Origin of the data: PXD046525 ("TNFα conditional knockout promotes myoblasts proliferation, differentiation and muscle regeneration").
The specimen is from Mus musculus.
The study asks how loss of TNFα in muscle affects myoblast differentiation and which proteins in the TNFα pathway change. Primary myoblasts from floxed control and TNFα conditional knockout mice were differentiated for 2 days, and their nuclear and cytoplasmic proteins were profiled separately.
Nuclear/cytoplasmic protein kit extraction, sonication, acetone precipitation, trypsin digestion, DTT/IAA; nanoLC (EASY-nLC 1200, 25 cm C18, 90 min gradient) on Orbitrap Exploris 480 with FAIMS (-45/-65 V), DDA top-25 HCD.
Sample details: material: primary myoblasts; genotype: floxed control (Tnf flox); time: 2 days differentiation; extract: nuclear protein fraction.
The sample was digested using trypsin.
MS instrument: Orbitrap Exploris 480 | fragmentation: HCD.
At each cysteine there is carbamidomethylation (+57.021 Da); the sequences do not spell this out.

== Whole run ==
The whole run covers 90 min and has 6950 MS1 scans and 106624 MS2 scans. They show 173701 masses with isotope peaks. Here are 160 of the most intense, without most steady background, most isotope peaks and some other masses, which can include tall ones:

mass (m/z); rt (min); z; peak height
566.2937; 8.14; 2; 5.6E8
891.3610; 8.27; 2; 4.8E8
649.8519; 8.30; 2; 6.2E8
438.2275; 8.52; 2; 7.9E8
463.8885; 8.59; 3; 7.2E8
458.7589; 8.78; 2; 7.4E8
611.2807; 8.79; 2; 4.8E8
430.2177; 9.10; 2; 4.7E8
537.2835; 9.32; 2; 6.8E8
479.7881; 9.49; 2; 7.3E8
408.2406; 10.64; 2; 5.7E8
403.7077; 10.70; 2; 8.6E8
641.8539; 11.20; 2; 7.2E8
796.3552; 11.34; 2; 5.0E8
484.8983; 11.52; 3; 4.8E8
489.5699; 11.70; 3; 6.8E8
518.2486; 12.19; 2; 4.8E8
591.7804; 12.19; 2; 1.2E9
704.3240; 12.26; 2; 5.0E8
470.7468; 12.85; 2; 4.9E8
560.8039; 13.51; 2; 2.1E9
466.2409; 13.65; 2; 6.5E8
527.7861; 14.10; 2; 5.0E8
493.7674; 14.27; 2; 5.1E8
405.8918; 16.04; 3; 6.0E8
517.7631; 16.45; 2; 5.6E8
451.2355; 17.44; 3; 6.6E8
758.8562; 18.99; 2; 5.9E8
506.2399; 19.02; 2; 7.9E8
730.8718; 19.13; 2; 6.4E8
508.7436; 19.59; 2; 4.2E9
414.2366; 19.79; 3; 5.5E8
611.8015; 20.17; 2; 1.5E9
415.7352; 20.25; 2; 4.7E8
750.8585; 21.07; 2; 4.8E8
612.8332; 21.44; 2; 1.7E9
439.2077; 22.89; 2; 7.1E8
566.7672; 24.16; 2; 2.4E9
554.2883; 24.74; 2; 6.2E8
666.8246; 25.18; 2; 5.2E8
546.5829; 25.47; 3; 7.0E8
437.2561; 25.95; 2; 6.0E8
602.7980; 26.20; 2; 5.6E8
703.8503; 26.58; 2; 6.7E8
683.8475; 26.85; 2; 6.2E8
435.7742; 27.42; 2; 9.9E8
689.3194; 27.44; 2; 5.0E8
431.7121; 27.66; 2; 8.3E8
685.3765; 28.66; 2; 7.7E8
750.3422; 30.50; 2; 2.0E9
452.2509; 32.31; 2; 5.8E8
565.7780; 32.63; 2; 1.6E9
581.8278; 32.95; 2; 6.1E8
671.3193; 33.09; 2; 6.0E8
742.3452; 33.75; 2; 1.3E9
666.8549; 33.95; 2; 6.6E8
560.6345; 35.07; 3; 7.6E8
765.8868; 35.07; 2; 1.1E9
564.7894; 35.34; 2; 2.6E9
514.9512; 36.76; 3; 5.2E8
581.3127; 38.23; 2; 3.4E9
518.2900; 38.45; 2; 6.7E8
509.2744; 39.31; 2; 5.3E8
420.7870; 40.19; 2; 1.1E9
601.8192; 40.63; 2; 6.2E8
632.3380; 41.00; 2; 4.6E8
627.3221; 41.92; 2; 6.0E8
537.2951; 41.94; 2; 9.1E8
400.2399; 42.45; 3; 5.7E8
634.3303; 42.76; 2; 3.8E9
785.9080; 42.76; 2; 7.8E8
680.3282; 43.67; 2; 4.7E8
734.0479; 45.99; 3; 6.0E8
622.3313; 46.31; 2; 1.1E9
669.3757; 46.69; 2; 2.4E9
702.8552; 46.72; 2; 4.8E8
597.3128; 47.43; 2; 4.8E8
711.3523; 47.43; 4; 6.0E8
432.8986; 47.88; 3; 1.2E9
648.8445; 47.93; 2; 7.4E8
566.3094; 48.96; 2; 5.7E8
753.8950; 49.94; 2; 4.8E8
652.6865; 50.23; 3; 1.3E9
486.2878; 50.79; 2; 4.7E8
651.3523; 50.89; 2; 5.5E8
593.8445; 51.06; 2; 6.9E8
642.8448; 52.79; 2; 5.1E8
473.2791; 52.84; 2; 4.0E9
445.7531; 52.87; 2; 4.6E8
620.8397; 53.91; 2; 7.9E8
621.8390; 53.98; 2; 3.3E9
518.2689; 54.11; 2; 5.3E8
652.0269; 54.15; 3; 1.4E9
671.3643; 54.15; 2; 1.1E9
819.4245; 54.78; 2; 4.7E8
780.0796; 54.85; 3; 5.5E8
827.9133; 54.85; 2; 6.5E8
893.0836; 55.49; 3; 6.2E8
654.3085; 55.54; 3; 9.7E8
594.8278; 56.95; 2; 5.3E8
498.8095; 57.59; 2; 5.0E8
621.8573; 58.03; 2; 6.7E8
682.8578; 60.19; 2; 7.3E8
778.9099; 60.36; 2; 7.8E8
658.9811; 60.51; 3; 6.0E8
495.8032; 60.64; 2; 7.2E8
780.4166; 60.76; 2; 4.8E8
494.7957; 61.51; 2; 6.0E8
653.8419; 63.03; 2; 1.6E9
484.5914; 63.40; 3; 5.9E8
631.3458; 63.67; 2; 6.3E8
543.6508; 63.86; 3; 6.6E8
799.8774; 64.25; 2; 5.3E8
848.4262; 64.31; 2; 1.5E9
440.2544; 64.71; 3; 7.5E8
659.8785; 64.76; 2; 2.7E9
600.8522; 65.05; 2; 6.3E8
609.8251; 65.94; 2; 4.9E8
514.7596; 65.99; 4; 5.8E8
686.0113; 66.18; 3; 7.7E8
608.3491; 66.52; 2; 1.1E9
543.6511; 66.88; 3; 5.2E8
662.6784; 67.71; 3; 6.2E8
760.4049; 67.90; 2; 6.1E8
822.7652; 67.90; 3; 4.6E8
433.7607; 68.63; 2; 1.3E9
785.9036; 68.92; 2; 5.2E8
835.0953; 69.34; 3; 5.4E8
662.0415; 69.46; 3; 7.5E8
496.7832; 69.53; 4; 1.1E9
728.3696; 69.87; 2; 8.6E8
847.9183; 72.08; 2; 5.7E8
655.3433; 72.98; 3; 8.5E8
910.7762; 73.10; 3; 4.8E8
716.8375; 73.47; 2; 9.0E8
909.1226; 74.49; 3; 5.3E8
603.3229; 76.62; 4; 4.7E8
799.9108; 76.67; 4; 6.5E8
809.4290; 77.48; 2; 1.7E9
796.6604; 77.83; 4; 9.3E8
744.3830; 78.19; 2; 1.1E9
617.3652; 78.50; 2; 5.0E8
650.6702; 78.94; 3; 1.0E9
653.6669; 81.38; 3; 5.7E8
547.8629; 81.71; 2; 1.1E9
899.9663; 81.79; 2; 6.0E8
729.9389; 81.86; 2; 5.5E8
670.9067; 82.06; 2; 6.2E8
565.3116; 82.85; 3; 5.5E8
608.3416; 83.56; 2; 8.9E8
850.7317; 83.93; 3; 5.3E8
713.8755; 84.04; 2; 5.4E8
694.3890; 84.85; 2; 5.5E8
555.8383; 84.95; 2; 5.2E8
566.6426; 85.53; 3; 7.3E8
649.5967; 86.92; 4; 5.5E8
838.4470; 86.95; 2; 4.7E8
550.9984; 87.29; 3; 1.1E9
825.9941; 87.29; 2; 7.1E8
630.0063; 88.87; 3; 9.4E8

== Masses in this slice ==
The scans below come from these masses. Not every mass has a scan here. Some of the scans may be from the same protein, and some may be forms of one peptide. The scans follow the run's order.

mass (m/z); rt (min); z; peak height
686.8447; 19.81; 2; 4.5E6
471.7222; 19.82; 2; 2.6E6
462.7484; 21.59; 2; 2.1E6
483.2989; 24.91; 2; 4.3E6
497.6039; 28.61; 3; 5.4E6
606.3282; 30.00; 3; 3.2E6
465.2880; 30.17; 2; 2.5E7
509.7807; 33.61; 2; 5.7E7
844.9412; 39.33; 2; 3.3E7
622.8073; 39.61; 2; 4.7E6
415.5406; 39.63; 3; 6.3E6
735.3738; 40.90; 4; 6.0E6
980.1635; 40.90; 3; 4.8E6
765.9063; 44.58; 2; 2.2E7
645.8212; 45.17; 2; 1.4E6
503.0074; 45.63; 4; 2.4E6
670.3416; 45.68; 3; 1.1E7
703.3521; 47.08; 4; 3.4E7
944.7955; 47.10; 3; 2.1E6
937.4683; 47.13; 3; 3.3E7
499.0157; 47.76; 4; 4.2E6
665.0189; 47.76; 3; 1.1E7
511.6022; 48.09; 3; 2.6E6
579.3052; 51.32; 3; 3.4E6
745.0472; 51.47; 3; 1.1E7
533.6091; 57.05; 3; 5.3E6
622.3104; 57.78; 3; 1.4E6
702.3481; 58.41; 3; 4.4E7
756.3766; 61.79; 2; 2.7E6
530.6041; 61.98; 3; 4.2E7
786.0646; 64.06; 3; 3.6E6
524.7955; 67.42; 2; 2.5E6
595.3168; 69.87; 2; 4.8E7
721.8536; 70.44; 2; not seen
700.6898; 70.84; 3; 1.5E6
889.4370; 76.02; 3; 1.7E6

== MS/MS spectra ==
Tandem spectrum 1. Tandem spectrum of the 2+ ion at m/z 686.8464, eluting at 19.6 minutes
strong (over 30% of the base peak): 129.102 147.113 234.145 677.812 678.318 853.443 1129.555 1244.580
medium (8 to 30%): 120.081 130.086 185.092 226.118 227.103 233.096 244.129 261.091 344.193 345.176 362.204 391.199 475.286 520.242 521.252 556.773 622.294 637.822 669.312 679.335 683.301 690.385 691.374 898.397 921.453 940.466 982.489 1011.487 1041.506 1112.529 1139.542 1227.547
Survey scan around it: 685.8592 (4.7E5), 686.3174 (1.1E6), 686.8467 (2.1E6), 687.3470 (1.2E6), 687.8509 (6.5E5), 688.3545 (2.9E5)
Hits:
- KDFEYSQLQSK, 0.90
Annotated peaks: y1 = 147.113; y2 = 234.145; y3 = 362.204; y4 = 475.286; y6 = 690.385; y7 = 853.443; y8 = 982.489; y9 = 1129.555; y10 = 1244.580; b2 = 244.129; b3 = 391.199; b4 = 520.242; b5 = 683.301; b7 = 898.397; b8 = 1011.487; b9 = 1139.542; y1-H2O = 129.102; y1-NH3 = 130.086; y3-H2O = 344.193; y3-NH3 = 345.176; y9-NH3 = 1112.529; y9-NH3^2+ = 556.773; y10-NH3 = 1227.547; b2-H2O = 226.118; b2-NH3 = 227.103; immonium F = 120.081

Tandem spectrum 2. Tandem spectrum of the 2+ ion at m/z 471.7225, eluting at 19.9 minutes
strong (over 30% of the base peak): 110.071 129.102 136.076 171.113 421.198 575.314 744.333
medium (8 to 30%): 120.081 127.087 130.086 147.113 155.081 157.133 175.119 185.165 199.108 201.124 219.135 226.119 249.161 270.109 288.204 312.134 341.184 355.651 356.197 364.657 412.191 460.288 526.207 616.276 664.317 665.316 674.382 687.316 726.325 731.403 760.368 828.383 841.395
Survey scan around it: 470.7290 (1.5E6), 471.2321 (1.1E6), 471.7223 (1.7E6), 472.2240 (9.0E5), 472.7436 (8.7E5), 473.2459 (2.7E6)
Hits:
- TPGAMEHSL, 0.99
Annotated peaks: y2 = 219.135; y3 = 356.197; y5 = 616.276; y6 = 687.316; y7 = 744.333; y8 = 841.395; y8^2+ = 421.198; b2 = 199.108; y2-H2O = 201.124; y7-H2O = 726.325; y8-H2O^2+ = 412.191; a2 = 171.113; internal PG-CO = 127.087; internal PG = 155.081; internal PGA = 226.119; immonium H = 110.071

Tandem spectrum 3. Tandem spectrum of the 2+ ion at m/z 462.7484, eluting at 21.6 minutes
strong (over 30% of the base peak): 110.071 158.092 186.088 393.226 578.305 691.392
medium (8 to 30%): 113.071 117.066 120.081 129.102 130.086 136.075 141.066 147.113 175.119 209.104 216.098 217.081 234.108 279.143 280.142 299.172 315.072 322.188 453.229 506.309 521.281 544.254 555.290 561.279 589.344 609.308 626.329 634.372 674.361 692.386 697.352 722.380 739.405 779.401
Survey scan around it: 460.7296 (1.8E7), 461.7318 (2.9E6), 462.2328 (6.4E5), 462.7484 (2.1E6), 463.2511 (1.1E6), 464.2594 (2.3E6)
Hits:
- NALAHALQS, 0.99
Annotated peaks: y2 = 234.108; y5 = 555.290; y6 = 626.329; y7 = 739.405; b2 = 186.088; b3 = 299.172; b6 = 578.305; b7 = 691.392; y2-H2O = 216.098; y2-NH3 = 217.081; y6-NH3 = 609.308; y7-NH3 = 722.380; b6-NH3 = 561.279; b7-NH3 = 674.361; a2 = 158.092; internal AH = 209.104; internal AHA = 280.142; internal LAH = 322.188; internal ALAH = 393.226; immonium H = 110.071

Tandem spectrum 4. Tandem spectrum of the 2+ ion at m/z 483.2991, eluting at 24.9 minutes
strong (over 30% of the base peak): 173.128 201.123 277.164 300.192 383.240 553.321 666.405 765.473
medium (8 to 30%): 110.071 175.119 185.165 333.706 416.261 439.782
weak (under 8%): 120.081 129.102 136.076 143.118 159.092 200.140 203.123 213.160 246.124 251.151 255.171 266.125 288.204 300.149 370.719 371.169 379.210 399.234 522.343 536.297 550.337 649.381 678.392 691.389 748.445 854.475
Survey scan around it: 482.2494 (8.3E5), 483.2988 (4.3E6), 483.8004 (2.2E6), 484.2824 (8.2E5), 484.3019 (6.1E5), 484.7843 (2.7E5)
Hits:
- SLVLHQLR, 0.99
Annotated peaks: y1 = 175.119; y2 = 288.204; y3 = 416.261; y4 = 553.321; y4^2+ = 277.164; y5 = 666.405; y5^2+ = 333.706; y6 = 765.473; y6^2+ = 383.240; y7^2+ = 439.782; b2 = 201.123; b3 = 300.192; b5 = 550.337; b6 = 678.392; y3-NH3 = 399.234; y4-NH3 = 536.297; y5-NH3 = 649.381; y6-NH3 = 748.445; a2 = 173.128; a5 = 522.343; internal LV-CO = 185.165; internal LV = 213.160; internal LH = 251.151; internal HQ = 266.125; internal LHQ = 379.210; immonium H = 110.071

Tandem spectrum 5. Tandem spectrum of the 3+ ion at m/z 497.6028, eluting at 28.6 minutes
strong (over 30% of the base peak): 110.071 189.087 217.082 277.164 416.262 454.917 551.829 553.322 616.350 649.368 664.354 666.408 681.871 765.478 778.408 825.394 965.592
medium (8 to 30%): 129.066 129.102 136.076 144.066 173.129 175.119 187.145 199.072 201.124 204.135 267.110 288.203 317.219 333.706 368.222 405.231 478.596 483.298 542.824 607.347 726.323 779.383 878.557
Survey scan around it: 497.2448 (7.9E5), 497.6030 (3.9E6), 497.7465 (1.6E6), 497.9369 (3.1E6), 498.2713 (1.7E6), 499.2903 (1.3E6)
Compared with scan 4, the neutral mass is about 525.20 Da heavier. Shared peaks include that scan's y1, y2, y3, y4, y4^2+, y5, y5^2+ and y6. Shifted by that mass: that scan's b2 to 726.323 (b7 here), b3 to 825.394 (b8 here).
Hits:
- GAMEHSLVLHQLR, 0.99
Annotated peaks: y1 = 175.119; y2 = 288.203; y3 = 416.262; y4 = 553.322; y4^2+ = 277.164; y5 = 666.408; y5^2+ = 333.706; y6 = 765.478; y7 = 878.557; y8 = 965.592; y8^2+ = 483.298; y9^2+ = 551.829; y10^2+ = 616.350; y11^2+ = 681.871; y11^3+ = 454.917; y12^3+ = 478.596; b2 = 129.066; b7 = 726.323; b8 = 825.394; y9-H2O^2+ = 542.824; y10-H2O^2+ = 607.347; internal SL-CO = 173.129; internal SL = 201.124; internal EH = 267.110; immonium H = 110.071

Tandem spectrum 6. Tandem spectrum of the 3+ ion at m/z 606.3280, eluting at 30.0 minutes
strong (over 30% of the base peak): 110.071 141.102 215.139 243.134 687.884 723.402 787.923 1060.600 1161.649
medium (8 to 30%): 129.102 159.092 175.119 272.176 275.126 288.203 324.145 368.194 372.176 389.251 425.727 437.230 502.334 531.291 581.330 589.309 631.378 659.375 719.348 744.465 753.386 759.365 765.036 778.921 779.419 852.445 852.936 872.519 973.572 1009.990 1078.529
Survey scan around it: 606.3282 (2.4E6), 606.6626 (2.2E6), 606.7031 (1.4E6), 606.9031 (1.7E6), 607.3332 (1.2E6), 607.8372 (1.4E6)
Hits:
- LEEAGGVTSTQIELNKK, 0.99
Annotated peaks: y3 = 389.251; y4 = 502.334; y5 = 631.378; y6 = 744.465; y7 = 872.519; y8 = 973.572; y9 = 1060.600; y10 = 1161.649; y10^2+ = 581.330; y12^2+ = 659.375; y13^2+ = 687.884; y14^2+ = 723.402; y15^2+ = 787.923; y16^2+ = 852.445; b2 = 243.134; b3 = 372.176; y1-H2O = 129.102; y15-H2O^2+ = 778.921; a2 = 215.139; y15-H2O^2+ isotope = 779.419

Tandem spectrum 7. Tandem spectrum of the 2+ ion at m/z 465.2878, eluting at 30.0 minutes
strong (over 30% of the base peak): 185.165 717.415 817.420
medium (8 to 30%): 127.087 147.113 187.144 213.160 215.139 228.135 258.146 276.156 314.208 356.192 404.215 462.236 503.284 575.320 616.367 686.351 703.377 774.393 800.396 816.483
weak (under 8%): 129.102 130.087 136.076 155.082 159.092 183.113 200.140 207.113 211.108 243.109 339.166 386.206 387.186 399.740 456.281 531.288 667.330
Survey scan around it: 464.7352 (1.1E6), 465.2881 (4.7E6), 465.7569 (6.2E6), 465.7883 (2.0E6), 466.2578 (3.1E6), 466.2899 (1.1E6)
Hits:
- LVTLVQEK, 0.99
Annotated peaks: y1 = 147.113; y2 = 276.156; y3 = 404.215; y4 = 503.284; y5 = 616.367; y6 = 717.415; y7 = 816.483; b2 = 213.160; b3 = 314.208; y1-H2O = 129.102; y1-NH3 = 130.087; y2-H2O = 258.146; y3-H2O = 386.206; y3-NH3 = 387.186; y7-H2O^2+ = 399.740; a2 = 185.165; prec-H2O^2+ = 456.281; internal TL-CO = 187.144; internal TL = 215.139
Further peaks fit a co-eluting peptide: LNQLWEK/2 at m/z 465.76, with b2 = 228.135; b3 = 356.192; y3 = 462.236; y4 = 575.320; y5 = 703.377; y6 = 817.420

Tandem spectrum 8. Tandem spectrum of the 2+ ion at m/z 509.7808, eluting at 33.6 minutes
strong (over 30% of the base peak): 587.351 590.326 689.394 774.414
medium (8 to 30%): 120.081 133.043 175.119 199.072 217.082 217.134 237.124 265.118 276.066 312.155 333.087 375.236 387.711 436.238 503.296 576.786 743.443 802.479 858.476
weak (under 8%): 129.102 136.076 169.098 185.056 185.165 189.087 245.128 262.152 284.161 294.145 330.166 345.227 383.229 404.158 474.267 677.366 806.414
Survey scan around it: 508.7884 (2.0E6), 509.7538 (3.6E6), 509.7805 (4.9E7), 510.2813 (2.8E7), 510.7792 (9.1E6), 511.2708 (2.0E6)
Hits:
- ESIVSQLSR, 0.99
Annotated peaks: y1 = 175.119; y2 = 262.152; y3 = 375.236; y4 = 503.296; y5 = 590.326; y6 = 689.394; y7 = 802.479; b2 = 217.082; b3 = 330.166; b2-H2O = 199.072; b3-H2O = 312.155; a2 = 189.087

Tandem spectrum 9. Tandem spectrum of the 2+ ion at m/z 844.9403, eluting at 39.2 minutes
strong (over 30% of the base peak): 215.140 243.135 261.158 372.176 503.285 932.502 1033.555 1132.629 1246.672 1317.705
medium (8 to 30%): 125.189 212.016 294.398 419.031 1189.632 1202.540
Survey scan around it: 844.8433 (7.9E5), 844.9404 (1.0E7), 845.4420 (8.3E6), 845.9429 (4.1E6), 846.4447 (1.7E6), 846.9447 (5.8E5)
Compared with scan 6, the neutral mass is about 128.10 Da lighter. Shared peaks include that scan's b2 and b3. Moved by the same mass: scan 6's y3 to 261.158 (y2 here), y5 to 503.285 (y4 here), y9 to 932.502 (y8 here), y10 to 1033.555 (y9 here).
Hits:
- LEEAGGVTSTQIELNK, 0.99
Annotated peaks: y2 = 261.158; y4 = 503.285; y8 = 932.502; y9 = 1033.555; y10 = 1132.629; y11 = 1189.632; y12 = 1246.672; y13 = 1317.705; b2 = 243.135; b3 = 372.176; a2 = 215.140

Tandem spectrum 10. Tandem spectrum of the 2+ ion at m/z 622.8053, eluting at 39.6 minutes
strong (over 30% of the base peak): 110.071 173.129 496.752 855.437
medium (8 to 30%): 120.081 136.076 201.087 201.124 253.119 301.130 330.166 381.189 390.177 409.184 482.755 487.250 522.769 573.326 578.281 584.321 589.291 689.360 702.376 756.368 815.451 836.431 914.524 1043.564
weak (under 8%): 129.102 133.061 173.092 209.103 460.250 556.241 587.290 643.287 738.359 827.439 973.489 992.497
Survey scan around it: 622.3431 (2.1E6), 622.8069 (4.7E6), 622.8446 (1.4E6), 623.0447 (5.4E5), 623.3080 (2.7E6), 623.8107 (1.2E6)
Hits:
- AEAHFSLVHYA, 0.99
Annotated peaks: y2 = 253.119; y3 = 390.177; y6 = 689.360; y7 = 836.431; y8 = 973.489; y8^2+ = 487.250; y9^2+ = 522.769; y10^2+ = 587.290; b2 = 201.087; b4 = 409.184; b6 = 643.287; b7 = 756.368; b8 = 855.437; b9 = 992.497; b9^2+ = 496.752; b10^2+ = 578.281; b7-H2O = 738.359; a2 = 173.092; a4 = 381.189; a8 = 827.439; internal SL-CO = 173.129; internal SL = 201.124; internal AH = 209.103; internal HY = 301.130; immonium H = 110.071; immonium F = 120.081; immonium Y = 136.076

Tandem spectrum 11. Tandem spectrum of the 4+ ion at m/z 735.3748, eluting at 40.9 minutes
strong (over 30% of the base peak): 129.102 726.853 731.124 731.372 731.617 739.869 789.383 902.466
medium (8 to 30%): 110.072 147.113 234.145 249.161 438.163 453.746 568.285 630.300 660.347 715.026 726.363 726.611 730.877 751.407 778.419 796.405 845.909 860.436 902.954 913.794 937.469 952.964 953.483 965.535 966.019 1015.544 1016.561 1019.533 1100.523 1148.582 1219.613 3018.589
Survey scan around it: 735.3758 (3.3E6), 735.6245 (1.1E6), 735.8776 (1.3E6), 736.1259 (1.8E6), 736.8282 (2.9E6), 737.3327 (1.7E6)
Hits:
- KALQEAHQQTLDDLQAEEDKVNSLSK, 0.99
Annotated peaks: y1 = 147.113; y2 = 234.145; y9 = 1019.533; y10 = 1148.582; y11 = 1219.613; y13^2+ = 730.877; y15^2+ = 845.909; y16^2+ = 902.466; y17^2+ = 952.964; y24^3+ = 913.794; y25^3+ = 937.469; b7 = 778.419; b8^2+ = 453.746; b13^2+ = 739.869; b14^2+ = 796.405; b15^2+ = 860.436; y1-H2O = 129.102; prec-NH3^4+ = 731.124; immonium H = 110.072; prec-NH3^4+ isotope = 731.372; prec-NH3^4+ 2nd isotope = 731.617

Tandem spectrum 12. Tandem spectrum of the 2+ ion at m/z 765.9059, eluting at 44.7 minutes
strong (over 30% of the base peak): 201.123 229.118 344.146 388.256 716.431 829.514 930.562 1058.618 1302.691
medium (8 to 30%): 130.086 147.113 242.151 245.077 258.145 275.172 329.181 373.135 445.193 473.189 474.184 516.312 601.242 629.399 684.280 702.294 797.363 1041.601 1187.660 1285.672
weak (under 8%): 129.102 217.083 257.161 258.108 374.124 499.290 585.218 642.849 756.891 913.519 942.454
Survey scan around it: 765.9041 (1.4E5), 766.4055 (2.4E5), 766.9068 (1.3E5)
Hits:
- VEDEQTLSLQLQK, 0.99
Annotated peaks: y1 = 147.113; y2 = 275.172; y3 = 388.256; y4 = 516.312; y5 = 629.399; y6 = 716.431; y7 = 829.514; y8 = 930.562; y9 = 1058.618; y10 = 1187.660; y11 = 1302.691; b2 = 229.118; b3 = 344.146; b4 = 473.189; b5 = 601.242; b6 = 702.294; y1-H2O = 129.102; y1-NH3 = 130.086; y2-H2O = 257.161; y2-NH3 = 258.145; y4-NH3 = 499.290; y9-NH3 = 1041.601; y11-NH3 = 1285.672; y11-H2O^2+ = 642.849; b6-H2O = 684.280; b7-H2O = 797.363; a2 = 201.123; a4 = 445.193; internal ED-CO = 217.083; internal LQ = 242.151; internal ED = 245.077; internal EQ = 258.108; internal SLQ = 329.181; internal DEQ = 373.135; internal DEQT = 474.184

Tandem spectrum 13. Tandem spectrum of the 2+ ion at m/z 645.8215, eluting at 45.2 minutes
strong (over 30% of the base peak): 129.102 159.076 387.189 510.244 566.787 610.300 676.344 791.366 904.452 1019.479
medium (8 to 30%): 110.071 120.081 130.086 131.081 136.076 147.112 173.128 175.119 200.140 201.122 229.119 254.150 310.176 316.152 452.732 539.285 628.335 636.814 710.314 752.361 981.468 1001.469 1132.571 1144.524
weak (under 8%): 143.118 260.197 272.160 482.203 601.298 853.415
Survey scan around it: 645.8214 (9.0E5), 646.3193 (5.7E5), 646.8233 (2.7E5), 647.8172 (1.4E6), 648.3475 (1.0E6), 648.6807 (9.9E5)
Hits:
- ASIDIDHTQYK, 0.99
Annotated peaks: y1 = 147.112; y2 = 310.176; y4 = 539.285; y5 = 676.344; y6 = 791.366; y7 = 904.452; y7^2+ = 452.732; y8 = 1019.479; y8^2+ = 510.244; y9 = 1132.571; y9^2+ = 566.787; y10^2+ = 610.300; b2 = 159.076; b3 = 272.160; b4 = 387.189; b7 = 752.361; b8 = 853.415; b9 = 981.468; b10 = 1144.524; y1-H2O = 129.102; y1-NH3 = 130.086; y8-H2O = 1001.469; y10-H2O^2+ = 601.298; b3-H2O = 254.150; a2 = 131.081; prec-H2O^2+ = 636.814; internal SI-CO = 173.128; internal SI = 201.122; internal ID = 229.119; internal SID = 316.152; internal DHTQ = 482.203; immonium H = 110.071; immonium Y = 136.076

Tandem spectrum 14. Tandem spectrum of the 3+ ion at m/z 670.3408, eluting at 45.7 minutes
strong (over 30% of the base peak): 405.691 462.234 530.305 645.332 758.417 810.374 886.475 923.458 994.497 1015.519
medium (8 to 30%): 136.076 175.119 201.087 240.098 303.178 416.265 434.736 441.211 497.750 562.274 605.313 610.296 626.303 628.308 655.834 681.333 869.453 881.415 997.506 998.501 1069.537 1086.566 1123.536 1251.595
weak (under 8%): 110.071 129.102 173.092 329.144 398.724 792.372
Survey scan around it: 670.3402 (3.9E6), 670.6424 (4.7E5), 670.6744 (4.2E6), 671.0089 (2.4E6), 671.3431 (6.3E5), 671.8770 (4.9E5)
Hits:
- KHADSAAELAEQIDNLQR, 0.99
Annotated peaks: y1 = 175.119; y2 = 303.178; y3 = 416.265; y4 = 530.305; y5 = 645.332; y6 = 758.417; y7 = 886.475; y8 = 1015.519; y9 = 1086.566; b6 = 610.296; b7 = 681.333; b8 = 810.374; b8^2+ = 405.691; b9 = 923.458; b9^2+ = 462.234; b10 = 994.497; b10^2+ = 497.750; b11 = 1123.536; b11^2+ = 562.274; b12 = 1251.595; b12^2+ = 626.303; y5-NH3 = 628.308; y7-NH3 = 869.453; y7-H2O^2+ = 434.736; y8-H2O = 997.506; y8-NH3 = 998.501; y9-NH3 = 1069.537; y11-H2O^2+ = 655.834; b8-H2O = 792.372; internal AE-CO = 173.092; internal AE = 201.087; internal AEQ = 329.144; immonium H = 110.071

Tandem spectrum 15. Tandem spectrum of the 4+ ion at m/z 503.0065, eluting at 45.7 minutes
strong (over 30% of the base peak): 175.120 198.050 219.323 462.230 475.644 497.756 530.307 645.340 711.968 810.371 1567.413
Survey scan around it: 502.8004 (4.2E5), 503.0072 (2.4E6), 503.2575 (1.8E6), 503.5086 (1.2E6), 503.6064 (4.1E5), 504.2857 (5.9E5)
Same neutral mass as scan 14, in a different charge state and at about the same time. Shared peaks include that scan's b8, b9^2+, b10^2+, y1, y4 and y5.
Hits:
- KHADSAAELAEQIDNLQR, 0.90
Annotated peaks: y1 = 175.120; y4 = 530.307; y5 = 645.340; b8 = 810.371; b9^2+ = 462.230; b10^2+ = 497.756

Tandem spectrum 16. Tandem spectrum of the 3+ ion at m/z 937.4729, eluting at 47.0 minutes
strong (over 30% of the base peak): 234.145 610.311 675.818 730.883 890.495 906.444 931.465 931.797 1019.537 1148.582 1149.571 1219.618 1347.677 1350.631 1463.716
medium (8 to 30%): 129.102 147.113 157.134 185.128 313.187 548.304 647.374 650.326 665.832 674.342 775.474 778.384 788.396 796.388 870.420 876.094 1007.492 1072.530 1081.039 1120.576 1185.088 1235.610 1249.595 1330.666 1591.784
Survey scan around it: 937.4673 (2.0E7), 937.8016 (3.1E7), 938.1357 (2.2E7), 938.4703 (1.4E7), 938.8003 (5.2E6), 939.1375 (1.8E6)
Compared with scan 11, this peptide measures about 128.07 Da lighter. Shared peaks include that scan's y1, y2, y9, y10, y11 and y13^2+. Moved by the same mass, divided by the ion's charge: that scan's b13^2+ to 675.818 (b12^2+ here), b15^2+ to 796.388 (b14^2+ here).
Hits:
- ALQEAHQQTLDDLQAEEDKVNSLSK, 0.90
Annotated peaks: y1 = 147.113; y2 = 234.145; y5 = 548.304; y6 = 647.374; y7 = 775.474; y8 = 890.495; y9 = 1019.537; y10 = 1148.582; y11 = 1219.618; y11^2+ = 610.311; y12 = 1347.677; y12^2+ = 674.342; y13^2+ = 730.883; y14^2+ = 788.396; y19^2+ = 1081.039; y20^2+ = 1149.571; y21^2+ = 1185.088; y22^2+ = 1249.595; y23^3+ = 876.094; b2 = 185.128; b3 = 313.187; b6 = 650.326; b7 = 778.384; b8 = 906.444; b9 = 1007.492; b10 = 1120.576; b11 = 1235.610; b12 = 1350.631; b12^2+ = 675.818; b13 = 1463.716; b14 = 1591.784; b14^2+ = 796.388; y1-H2O = 129.102; y12-NH3^2+ = 665.832; y19-NH3^2+ = 1072.530; a2 = 157.134; prec-H2O^3+ = 931.465; prec-NH3^3+ = 931.797

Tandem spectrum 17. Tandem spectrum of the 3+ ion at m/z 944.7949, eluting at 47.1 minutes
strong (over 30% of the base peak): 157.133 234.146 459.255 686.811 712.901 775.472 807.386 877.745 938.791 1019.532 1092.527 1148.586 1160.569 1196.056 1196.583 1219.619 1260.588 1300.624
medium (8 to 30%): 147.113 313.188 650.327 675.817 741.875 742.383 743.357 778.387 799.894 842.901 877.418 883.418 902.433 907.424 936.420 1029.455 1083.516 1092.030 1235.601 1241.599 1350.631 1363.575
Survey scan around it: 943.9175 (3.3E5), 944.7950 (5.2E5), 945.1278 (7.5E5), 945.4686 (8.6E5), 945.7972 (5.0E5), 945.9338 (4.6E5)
Hits: not identified

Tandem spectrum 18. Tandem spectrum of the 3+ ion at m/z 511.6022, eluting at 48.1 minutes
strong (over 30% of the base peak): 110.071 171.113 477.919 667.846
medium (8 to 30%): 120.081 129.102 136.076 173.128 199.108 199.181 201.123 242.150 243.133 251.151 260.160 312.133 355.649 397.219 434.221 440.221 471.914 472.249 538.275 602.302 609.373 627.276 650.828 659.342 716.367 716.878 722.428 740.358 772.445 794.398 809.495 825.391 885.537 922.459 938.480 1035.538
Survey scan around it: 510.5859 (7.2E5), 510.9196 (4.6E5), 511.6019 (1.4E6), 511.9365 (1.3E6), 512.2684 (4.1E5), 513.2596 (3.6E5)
Relative to scan 2, the neutral mass is about 590.35 Da heavier. Recurring here: that scan's b2. Shifted by that mass, divided by the ion's charge: that scan's y2 to 809.495 (y7 here), y8^2+ to 716.367 (y13^2+ here).
Hits:
- TPGAMEHSLVLHQL, 0.90
Annotated peaks: y2 = 260.160; y3 = 397.219; y5 = 609.373; y7 = 809.495; y12^2+ = 667.846; y13^2+ = 716.367; y13^3+ = 477.919; b2 = 199.108; y2-H2O = 242.150; y2-NH3 = 243.133; y12-NH3^2+ = 659.342; a2 = 171.113; immonium H = 110.071

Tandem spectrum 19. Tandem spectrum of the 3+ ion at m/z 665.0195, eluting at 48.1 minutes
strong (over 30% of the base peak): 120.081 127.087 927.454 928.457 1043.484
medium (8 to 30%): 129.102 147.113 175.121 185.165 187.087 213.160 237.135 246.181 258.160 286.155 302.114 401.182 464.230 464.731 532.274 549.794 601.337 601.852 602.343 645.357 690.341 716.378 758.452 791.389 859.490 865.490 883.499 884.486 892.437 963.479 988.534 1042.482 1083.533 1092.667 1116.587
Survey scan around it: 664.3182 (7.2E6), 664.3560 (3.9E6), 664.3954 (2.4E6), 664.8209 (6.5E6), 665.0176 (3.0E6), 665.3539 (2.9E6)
Hits:
- LLAHLYATFATTDADGGKK, 0.90
Annotated peaks: y1 = 147.113; y7 = 690.341; y8 = 791.389; y9 = 892.437; y10 = 963.479; b8 = 883.499; y1-H2O = 129.102; b8-H2O = 865.490; immonium F = 120.081
Further peaks fit a co-eluting peptide: VLQETILVEER/2 at m/z 664.88, with y1 = 175.121; b2 = 213.160; y4 = 532.274; y5 = 645.357; y7 = 859.490; y8 = 988.534; y9 = 1116.587

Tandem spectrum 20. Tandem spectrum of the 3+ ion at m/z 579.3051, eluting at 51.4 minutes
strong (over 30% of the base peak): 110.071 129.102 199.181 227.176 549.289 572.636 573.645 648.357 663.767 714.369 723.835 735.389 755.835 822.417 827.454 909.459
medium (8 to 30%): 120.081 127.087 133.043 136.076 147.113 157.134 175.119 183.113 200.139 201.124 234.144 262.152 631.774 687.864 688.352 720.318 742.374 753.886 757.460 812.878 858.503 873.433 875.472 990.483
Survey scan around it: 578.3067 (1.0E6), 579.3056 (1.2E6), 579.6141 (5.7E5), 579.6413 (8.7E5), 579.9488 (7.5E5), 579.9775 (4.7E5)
Hits:
- KLEIDDLSSSVESVSK, 0.99
Annotated peaks: y1 = 147.113; y2 = 234.144; y5 = 549.289; y6 = 648.357; y7 = 735.389; y8 = 822.417; y9 = 909.459; b6 = 714.369; b7 = 827.454; y1-H2O = 129.102

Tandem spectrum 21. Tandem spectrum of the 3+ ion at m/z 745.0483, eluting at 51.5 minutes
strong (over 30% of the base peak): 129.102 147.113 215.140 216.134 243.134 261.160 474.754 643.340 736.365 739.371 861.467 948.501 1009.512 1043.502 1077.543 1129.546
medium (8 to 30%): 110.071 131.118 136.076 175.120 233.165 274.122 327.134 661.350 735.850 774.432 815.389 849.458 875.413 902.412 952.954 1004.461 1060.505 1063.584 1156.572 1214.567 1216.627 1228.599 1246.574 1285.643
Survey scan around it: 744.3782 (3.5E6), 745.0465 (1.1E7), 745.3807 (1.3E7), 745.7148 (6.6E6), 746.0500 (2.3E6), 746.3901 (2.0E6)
Hits:
- SKLEQQVDDLESSLEQEKK, 0.99
Annotated peaks: y1 = 147.113; y5 = 661.350; y6 = 774.432; y7 = 861.467; y8 = 948.501; y8^2+ = 474.754; y9 = 1077.543; y16^2+ = 952.954; b2 = 216.134; b9 = 1043.502; b10 = 1156.572; y1-H2O = 129.102; y5-H2O = 643.340; y9-NH3 = 1060.505; prec-NH3^3+ = 739.371; internal LE-CO = 215.140; internal LE = 243.134

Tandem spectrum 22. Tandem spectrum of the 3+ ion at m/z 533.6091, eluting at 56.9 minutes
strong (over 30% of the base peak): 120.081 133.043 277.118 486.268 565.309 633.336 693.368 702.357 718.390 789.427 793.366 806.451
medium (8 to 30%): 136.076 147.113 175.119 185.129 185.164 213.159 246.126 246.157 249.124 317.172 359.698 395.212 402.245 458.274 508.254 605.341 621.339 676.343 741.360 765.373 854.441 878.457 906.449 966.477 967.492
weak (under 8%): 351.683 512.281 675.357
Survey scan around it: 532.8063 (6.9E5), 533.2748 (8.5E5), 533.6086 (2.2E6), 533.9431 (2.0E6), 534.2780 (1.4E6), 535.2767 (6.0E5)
Hits:
- RESIFCIQYNIR, 0.99
Annotated peaks: y1 = 175.119; y3 = 402.245; y4 = 565.309; y5 = 693.368; y6 = 806.451; y7 = 966.477; b4 = 486.268; b5 = 633.336; b5^2+ = 317.172; b6 = 793.366; b7 = 906.449; y5-NH3 = 676.343; y6-NH3 = 789.427; y6-NH3^2+ = 395.212; a4 = 458.274; a5 = 605.341; a6 = 765.373; a7 = 878.457; immonium F = 120.081; immonium C(cam) = 133.043; immonium Y = 136.076

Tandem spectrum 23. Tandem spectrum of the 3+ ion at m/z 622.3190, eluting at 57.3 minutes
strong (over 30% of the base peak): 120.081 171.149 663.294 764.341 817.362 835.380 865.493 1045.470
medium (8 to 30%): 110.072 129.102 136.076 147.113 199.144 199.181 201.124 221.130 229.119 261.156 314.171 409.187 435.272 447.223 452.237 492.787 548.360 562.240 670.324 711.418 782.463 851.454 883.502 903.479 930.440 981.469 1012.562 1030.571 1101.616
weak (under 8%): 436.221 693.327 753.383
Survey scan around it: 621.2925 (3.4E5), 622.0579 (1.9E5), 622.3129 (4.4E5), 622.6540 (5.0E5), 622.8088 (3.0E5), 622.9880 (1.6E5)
Compared with scan 19, this peptide measures about 128.10 Da lighter. Shared peaks include scan 19's b8 and y1. Moved by the same mass: scan 19's y8 to 663.294 (y7 here), y9 to 764.341 (y8 here), y10 to 835.380 (y9 here).
Hits:
- LLAHLYATFATTDADGGK, 0.99
Annotated peaks: y1 = 147.113; y3 = 261.156; y5 = 447.223; y7 = 663.294; y8 = 764.341; y9 = 835.380; b4 = 435.272; b5 = 548.360; b6 = 711.418; b7 = 782.463; b8 = 883.502; b9 = 1030.571; b10 = 1101.616; y1-H2O = 129.102; y9-H2O = 817.362; y9-H2O^2+ = 409.187; b8-H2O = 865.493; b9-H2O = 1012.562; a2 = 199.181; immonium H = 110.072; immonium F = 120.081; immonium Y = 136.076

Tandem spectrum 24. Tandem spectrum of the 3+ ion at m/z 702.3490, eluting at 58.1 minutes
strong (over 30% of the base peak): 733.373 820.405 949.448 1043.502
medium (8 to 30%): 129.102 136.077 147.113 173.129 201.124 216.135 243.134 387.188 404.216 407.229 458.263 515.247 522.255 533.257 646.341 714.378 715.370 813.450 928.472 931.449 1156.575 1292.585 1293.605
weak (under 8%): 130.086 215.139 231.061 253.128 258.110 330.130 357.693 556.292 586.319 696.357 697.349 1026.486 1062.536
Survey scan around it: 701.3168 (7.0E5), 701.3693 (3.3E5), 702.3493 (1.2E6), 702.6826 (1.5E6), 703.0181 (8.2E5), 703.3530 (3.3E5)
Against scan 21, the neutral mass is about 128.10 Da lighter. The peaks in common include scan 21's b2, b9, b10 and y1. Moved by the same mass: that scan's y5 to 533.257 (y4 here), y6 to 646.341 (y5 here), y7 to 733.373 (y6 here), y8 to 820.405 (y7 here), y9 to 949.448 (y8 here).
Hits:
- SKLEQQVDDLESSLEQEK, 0.99
Annotated peaks: y1 = 147.113; y3 = 404.216; y4 = 533.257; y5 = 646.341; y6 = 733.373; y7 = 820.405; y8 = 949.448; y9 = 1062.536; y11 = 1292.585; b2 = 216.135; b4 = 458.263; b5 = 586.319; b6 = 714.378; b6^2+ = 357.693; b7 = 813.450; b7^2+ = 407.229; b8 = 928.472; b9 = 1043.502; b9^2+ = 522.255; b10 = 1156.575; y1-H2O = 129.102; y1-NH3 = 130.086; y3-NH3 = 387.188; y4-H2O = 515.247; b6-NH3 = 697.349; internal SL-CO = 173.129; internal SL = 201.124; internal LE-CO = 215.139; internal DD = 231.061; internal LE = 243.134; internal EQ = 258.110; internal VDD = 330.130

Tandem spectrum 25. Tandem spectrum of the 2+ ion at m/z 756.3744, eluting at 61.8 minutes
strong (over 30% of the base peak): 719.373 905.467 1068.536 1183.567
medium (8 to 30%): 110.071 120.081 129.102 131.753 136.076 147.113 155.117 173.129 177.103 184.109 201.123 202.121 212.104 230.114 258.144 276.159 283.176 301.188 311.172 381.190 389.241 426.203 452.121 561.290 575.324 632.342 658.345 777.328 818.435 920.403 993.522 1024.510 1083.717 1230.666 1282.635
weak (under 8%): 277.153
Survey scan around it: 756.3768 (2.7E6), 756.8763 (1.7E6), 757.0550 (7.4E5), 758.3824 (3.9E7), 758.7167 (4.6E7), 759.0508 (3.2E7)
Hits:
- AGTVDYSVSGWLEK, 0.99
Annotated peaks: y1 = 147.113; y2 = 276.159; y3 = 389.241; y4 = 575.324; y5 = 632.342; y6 = 719.373; y7 = 818.435; y8 = 905.467; y9 = 1068.536; y10 = 1183.567; y11 = 1282.635; b3 = 230.114; y1-H2O = 129.102; y2-H2O = 258.144; b3-H2O = 212.104; b4-H2O = 311.172; b5-H2O = 426.203; a3 = 202.121; internal TV-CO = 173.129; internal TV = 201.123; immonium Y = 136.076

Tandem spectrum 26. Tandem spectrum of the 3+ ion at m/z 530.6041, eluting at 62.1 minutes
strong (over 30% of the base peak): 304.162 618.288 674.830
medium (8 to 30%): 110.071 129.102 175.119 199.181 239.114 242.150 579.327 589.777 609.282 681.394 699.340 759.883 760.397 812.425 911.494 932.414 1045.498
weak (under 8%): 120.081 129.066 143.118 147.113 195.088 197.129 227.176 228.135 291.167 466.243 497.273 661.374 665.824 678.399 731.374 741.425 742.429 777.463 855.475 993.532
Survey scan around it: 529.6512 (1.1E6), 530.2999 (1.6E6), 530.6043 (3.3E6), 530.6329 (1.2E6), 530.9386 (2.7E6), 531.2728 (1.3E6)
Hits:
- AGLLGTLEEMRDER, 0.99
Annotated peaks: y1 = 175.119; y2 = 304.162; y9^2+ = 589.777; y10^2+ = 618.288; y11^2+ = 674.830; y12^2+ = 731.374; y13^2+ = 759.883; b2 = 129.066; b3 = 242.150; y10-H2O^2+ = 609.282; y11-H2O^2+ = 665.824; b13-H2O^2+ = 699.340; internal LL-CO = 199.181; internal LL = 227.176

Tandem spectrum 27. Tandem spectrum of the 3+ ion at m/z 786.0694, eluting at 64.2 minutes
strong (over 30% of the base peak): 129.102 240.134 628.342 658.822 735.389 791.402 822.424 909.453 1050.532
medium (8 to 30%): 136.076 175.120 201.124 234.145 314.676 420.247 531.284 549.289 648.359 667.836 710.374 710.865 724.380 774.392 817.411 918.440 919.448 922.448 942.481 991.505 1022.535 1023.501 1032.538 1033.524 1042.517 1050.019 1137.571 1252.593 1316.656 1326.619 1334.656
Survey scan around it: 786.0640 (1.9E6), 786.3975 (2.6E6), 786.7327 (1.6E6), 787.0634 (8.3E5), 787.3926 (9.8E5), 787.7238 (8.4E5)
Relative to scan 20, the neutral mass is about 620.29 Da heavier. Recurring here: that scan's y2, y5, y6, y7, y8 and y9. Moved by the same mass: that scan's b6 to 1334.656 (b11 here).
Hits:
- EKSEFKLEIDDLSSSVESVSK, 0.90
Annotated peaks: y2 = 234.145; y4 = 420.247; y5 = 549.289; y6 = 648.359; y7 = 735.389; y8 = 822.424; y9 = 909.453; y10 = 1022.535; y11 = 1137.571; y12 = 1252.593; y19^2+ = 1050.019; b8 = 991.505; b11 = 1334.656; b11^2+ = 667.836; b12^2+ = 724.380; y1-H2O = 129.102; y5-H2O = 531.284; b2-H2O = 240.134; b11-H2O = 1316.656; b11-H2O^2+ = 658.822; internal LS = 201.124

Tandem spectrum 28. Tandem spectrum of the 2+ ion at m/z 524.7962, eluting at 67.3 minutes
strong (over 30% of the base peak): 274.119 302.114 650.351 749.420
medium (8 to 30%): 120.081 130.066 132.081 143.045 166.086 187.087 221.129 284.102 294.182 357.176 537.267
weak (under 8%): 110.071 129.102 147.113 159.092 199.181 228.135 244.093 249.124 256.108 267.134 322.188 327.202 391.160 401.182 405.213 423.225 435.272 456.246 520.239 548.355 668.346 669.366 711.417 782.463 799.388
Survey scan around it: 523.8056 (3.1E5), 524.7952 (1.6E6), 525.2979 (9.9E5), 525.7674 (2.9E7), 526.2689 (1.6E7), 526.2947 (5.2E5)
Compared with scan 23, the neutral mass is about 816.36 Da lighter. Shared peaks include that scan's b4, b5, b6 and b7.
Hits:
- LLAHLYATF, 0.85
- something else, 0.15
Annotated peaks: y1 = 166.086; y2 = 267.134; b4 = 435.272; b5 = 548.355; b6 = 711.417; b7 = 782.463; y2-H2O = 249.124; a2 = 199.181; immonium H = 110.071; immonium F = 120.081

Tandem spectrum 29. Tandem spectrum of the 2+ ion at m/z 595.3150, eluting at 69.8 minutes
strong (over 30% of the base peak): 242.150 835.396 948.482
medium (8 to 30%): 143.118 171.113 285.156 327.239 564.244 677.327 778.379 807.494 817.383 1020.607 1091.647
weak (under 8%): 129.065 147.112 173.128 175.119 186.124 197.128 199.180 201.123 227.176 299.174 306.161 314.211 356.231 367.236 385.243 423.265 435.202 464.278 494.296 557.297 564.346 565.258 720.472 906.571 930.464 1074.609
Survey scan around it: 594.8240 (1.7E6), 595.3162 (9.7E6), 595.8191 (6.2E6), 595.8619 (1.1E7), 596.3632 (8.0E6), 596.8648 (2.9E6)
Compared with scan 26, the neutral mass is about 400.18 Da lighter. Recurring here: that scan's b2, b3 and y1.
Hits:
- AGLLGTLEEMR, 0.99
Annotated peaks: y1 = 175.119; y2 = 306.161; y3 = 435.202; y4 = 564.244; y5 = 677.327; y6 = 778.379; y7 = 835.396; y8 = 948.482; b2 = 129.065; b3 = 242.150; y7-H2O = 817.383; y8-H2O = 930.464; internal LL-CO = 199.180; internal LL = 227.176; internal LLGT = 385.243
Further peaks fit a co-eluting peptide: VANVSLLALYK/2 at m/z 595.86, with y1 = 147.112; b2 = 171.113; b3 = 285.156; y4 = 494.296; y7 = 807.494; y8 = 906.571; y9 = 1020.607; y10 = 1091.647

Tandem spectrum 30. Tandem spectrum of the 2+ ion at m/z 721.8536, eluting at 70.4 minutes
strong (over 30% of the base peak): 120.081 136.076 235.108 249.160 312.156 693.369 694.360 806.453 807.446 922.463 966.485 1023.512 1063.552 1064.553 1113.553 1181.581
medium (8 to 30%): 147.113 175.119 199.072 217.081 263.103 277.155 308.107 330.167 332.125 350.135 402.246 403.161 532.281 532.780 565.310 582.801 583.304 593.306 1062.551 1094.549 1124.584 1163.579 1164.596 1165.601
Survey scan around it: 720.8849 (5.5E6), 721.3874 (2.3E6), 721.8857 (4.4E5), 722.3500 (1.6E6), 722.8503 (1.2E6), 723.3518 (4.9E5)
Against scan 22, this peptide measures about 156.11 Da lighter. The peaks in common include scan 22's y1, y3, y4, y5, y6 and y7.
Hits:
- ESIFCIQYNIR, 0.90
Annotated peaks: y1 = 175.119; y3 = 402.246; y4 = 565.310; y5 = 693.369; y6 = 806.453; y7 = 966.485; y8 = 1113.553; b2 = 217.081; b3 = 330.167; b2-H2O = 199.072; b3-H2O = 312.156; internal FC = 308.107; immonium F = 120.081; immonium Y = 136.076

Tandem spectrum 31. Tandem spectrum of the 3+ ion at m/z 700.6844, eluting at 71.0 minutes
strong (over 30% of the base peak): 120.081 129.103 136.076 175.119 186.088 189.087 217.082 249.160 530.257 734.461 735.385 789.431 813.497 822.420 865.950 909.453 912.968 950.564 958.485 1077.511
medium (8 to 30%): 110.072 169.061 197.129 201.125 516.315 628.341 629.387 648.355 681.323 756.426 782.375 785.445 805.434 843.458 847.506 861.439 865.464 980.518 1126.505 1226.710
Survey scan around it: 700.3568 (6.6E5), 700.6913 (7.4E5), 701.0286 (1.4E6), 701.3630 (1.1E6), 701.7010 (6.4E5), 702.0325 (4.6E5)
Hits:
- SEFKLEIDDLSSSVESVSK as its M+1 isotope, 0.90
Annotated peaks: y6 = 648.355; y7 = 735.385; y8 = 822.420; y9 = 909.453; b2 = 217.082; b9 = 1077.511; y1-H2O = 129.103; b9-H2O^2+ = 530.257; a2 = 189.087; immonium F = 120.081

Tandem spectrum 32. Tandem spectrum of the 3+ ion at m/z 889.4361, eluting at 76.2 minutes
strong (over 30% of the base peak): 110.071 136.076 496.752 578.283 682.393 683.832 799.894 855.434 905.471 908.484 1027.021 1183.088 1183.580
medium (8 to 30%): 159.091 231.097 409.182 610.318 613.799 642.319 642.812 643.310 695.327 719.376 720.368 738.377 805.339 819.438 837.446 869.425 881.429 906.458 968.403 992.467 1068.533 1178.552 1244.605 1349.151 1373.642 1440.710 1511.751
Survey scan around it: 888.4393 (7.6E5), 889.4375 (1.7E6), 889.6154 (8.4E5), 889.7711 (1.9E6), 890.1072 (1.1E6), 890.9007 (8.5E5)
Against scan 25, the neutral mass is about 1154.55 Da heavier. Recurring here: that scan's y6, y8, y9 and y10.
Hits:
- AEAHFSLVHYAGTVDYSVSGWLEK, 0.90
Annotated peaks: y6 = 719.376; y8 = 905.471; y9 = 1068.533; y10 = 1183.580; y13 = 1440.710; y14 = 1511.751; b4 = 409.182; b8 = 855.434; b9^2+ = 496.752; b10^2+ = 578.283; b11^2+ = 613.799; b12^2+ = 642.319; b15^2+ = 799.894; b16^2+ = 881.429; b13-H2O^2+ = 683.832; immonium H = 110.071; immonium Y = 136.076; immonium W = 159.091

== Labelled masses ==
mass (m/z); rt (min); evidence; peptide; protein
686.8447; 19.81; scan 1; KDFEYSQLQSK; Myh3
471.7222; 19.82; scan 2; TPGAMEHSL; Myh3
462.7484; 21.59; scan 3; NALAHALQS; Myh3 (or a close relative)
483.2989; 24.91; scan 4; SLVLHQLR; Myh3
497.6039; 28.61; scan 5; GAMEHSLVLHQLR; Myh3
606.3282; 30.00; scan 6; LEEAGGVTSTQIELNKK; Myh3
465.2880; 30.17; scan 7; LVTLVQEK; Myh3
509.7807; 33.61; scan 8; ESIVSQLSR; Myh3
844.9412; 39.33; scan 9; LEEAGGVTSTQIELNK; Myh3
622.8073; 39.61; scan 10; AEAHFSLVHYA; Myh3 (or a close relative)
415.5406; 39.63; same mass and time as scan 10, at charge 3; AEAHFSLVHYA; Myh3 (or a close relative)
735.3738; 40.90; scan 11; KALQEAHQQTLDDLQAEEDKVNSLSK; Myh3
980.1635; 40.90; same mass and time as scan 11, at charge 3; KALQEAHQQTLDDLQAEEDKVNSLSK; Myh3
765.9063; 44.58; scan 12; VEDEQTLSLQLQK; Myh3
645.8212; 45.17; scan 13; ASIDIDHTQYK; Myh3
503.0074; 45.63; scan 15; KHADSAAELAEQIDNLQR; Myh3
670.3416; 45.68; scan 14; KHADSAAELAEQIDNLQR; Myh3
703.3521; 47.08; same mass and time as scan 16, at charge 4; ALQEAHQQTLDDLQAEEDKVNSLSK; Myh3
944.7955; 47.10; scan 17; unknown; -
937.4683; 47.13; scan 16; ALQEAHQQTLDDLQAEEDKVNSLSK; Myh3
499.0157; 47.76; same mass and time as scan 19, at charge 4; LLAHLYATFATTDADGGKK; Myh3
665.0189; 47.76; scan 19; LLAHLYATFATTDADGGKK; Myh3
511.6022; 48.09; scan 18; TPGAMEHSLVLHQL; Myh3
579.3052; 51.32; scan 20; KLEIDDLSSSVESVSK; Myh3
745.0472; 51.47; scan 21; SKLEQQVDDLESSLEQEKK; Myh3
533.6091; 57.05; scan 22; RESIFCIQYNIR; Myh3 (or a close relative)
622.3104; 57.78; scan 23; LLAHLYATFATTDADGGK; Myh3
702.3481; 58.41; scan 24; SKLEQQVDDLESSLEQEK; Myh3
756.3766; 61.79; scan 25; AGTVDYSVSGWLEK; Myh3
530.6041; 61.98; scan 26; AGLLGTLEEMRDER; Myh3
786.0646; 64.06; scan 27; EKSEFKLEIDDLSSSVESVSK; Myh3
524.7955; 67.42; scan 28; LLAHLYATF; Myh3
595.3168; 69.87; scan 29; AGLLGTLEEMR; Myh3 (or a close relative)
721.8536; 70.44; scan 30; ESIFCIQYNIR; Myh3 (or a close relative)
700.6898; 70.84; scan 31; SEFKLEIDDLSSSVESVSK as its M+1 isotope; Myh3
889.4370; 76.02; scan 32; AEAHFSLVHYAGTVDYSVSGWLEK; Myh3

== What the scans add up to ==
- Scans 1, 2, 3, 4, 5, 6, 7, 8, 9, 10, 11, 12, 13, 14, 15, 16, 18, 19, 20, 21, 22, 23, 24, 25, 26, 27, 28, 29, 30, 31 and 32: 30 peptides of Myosin-3 (Myh3, P13541). These scans cover residues 574-597, 617-635, 681-695, 748-758, 768-781, 809-820, 878-885, 998-1023, 1026-1044, 1084-1107, 1151-1167, 1196-1213, 1221-1241, 1296-1304 and 1328-1336 of its 1940 residues. 5 of the peptides could also come from a close relative.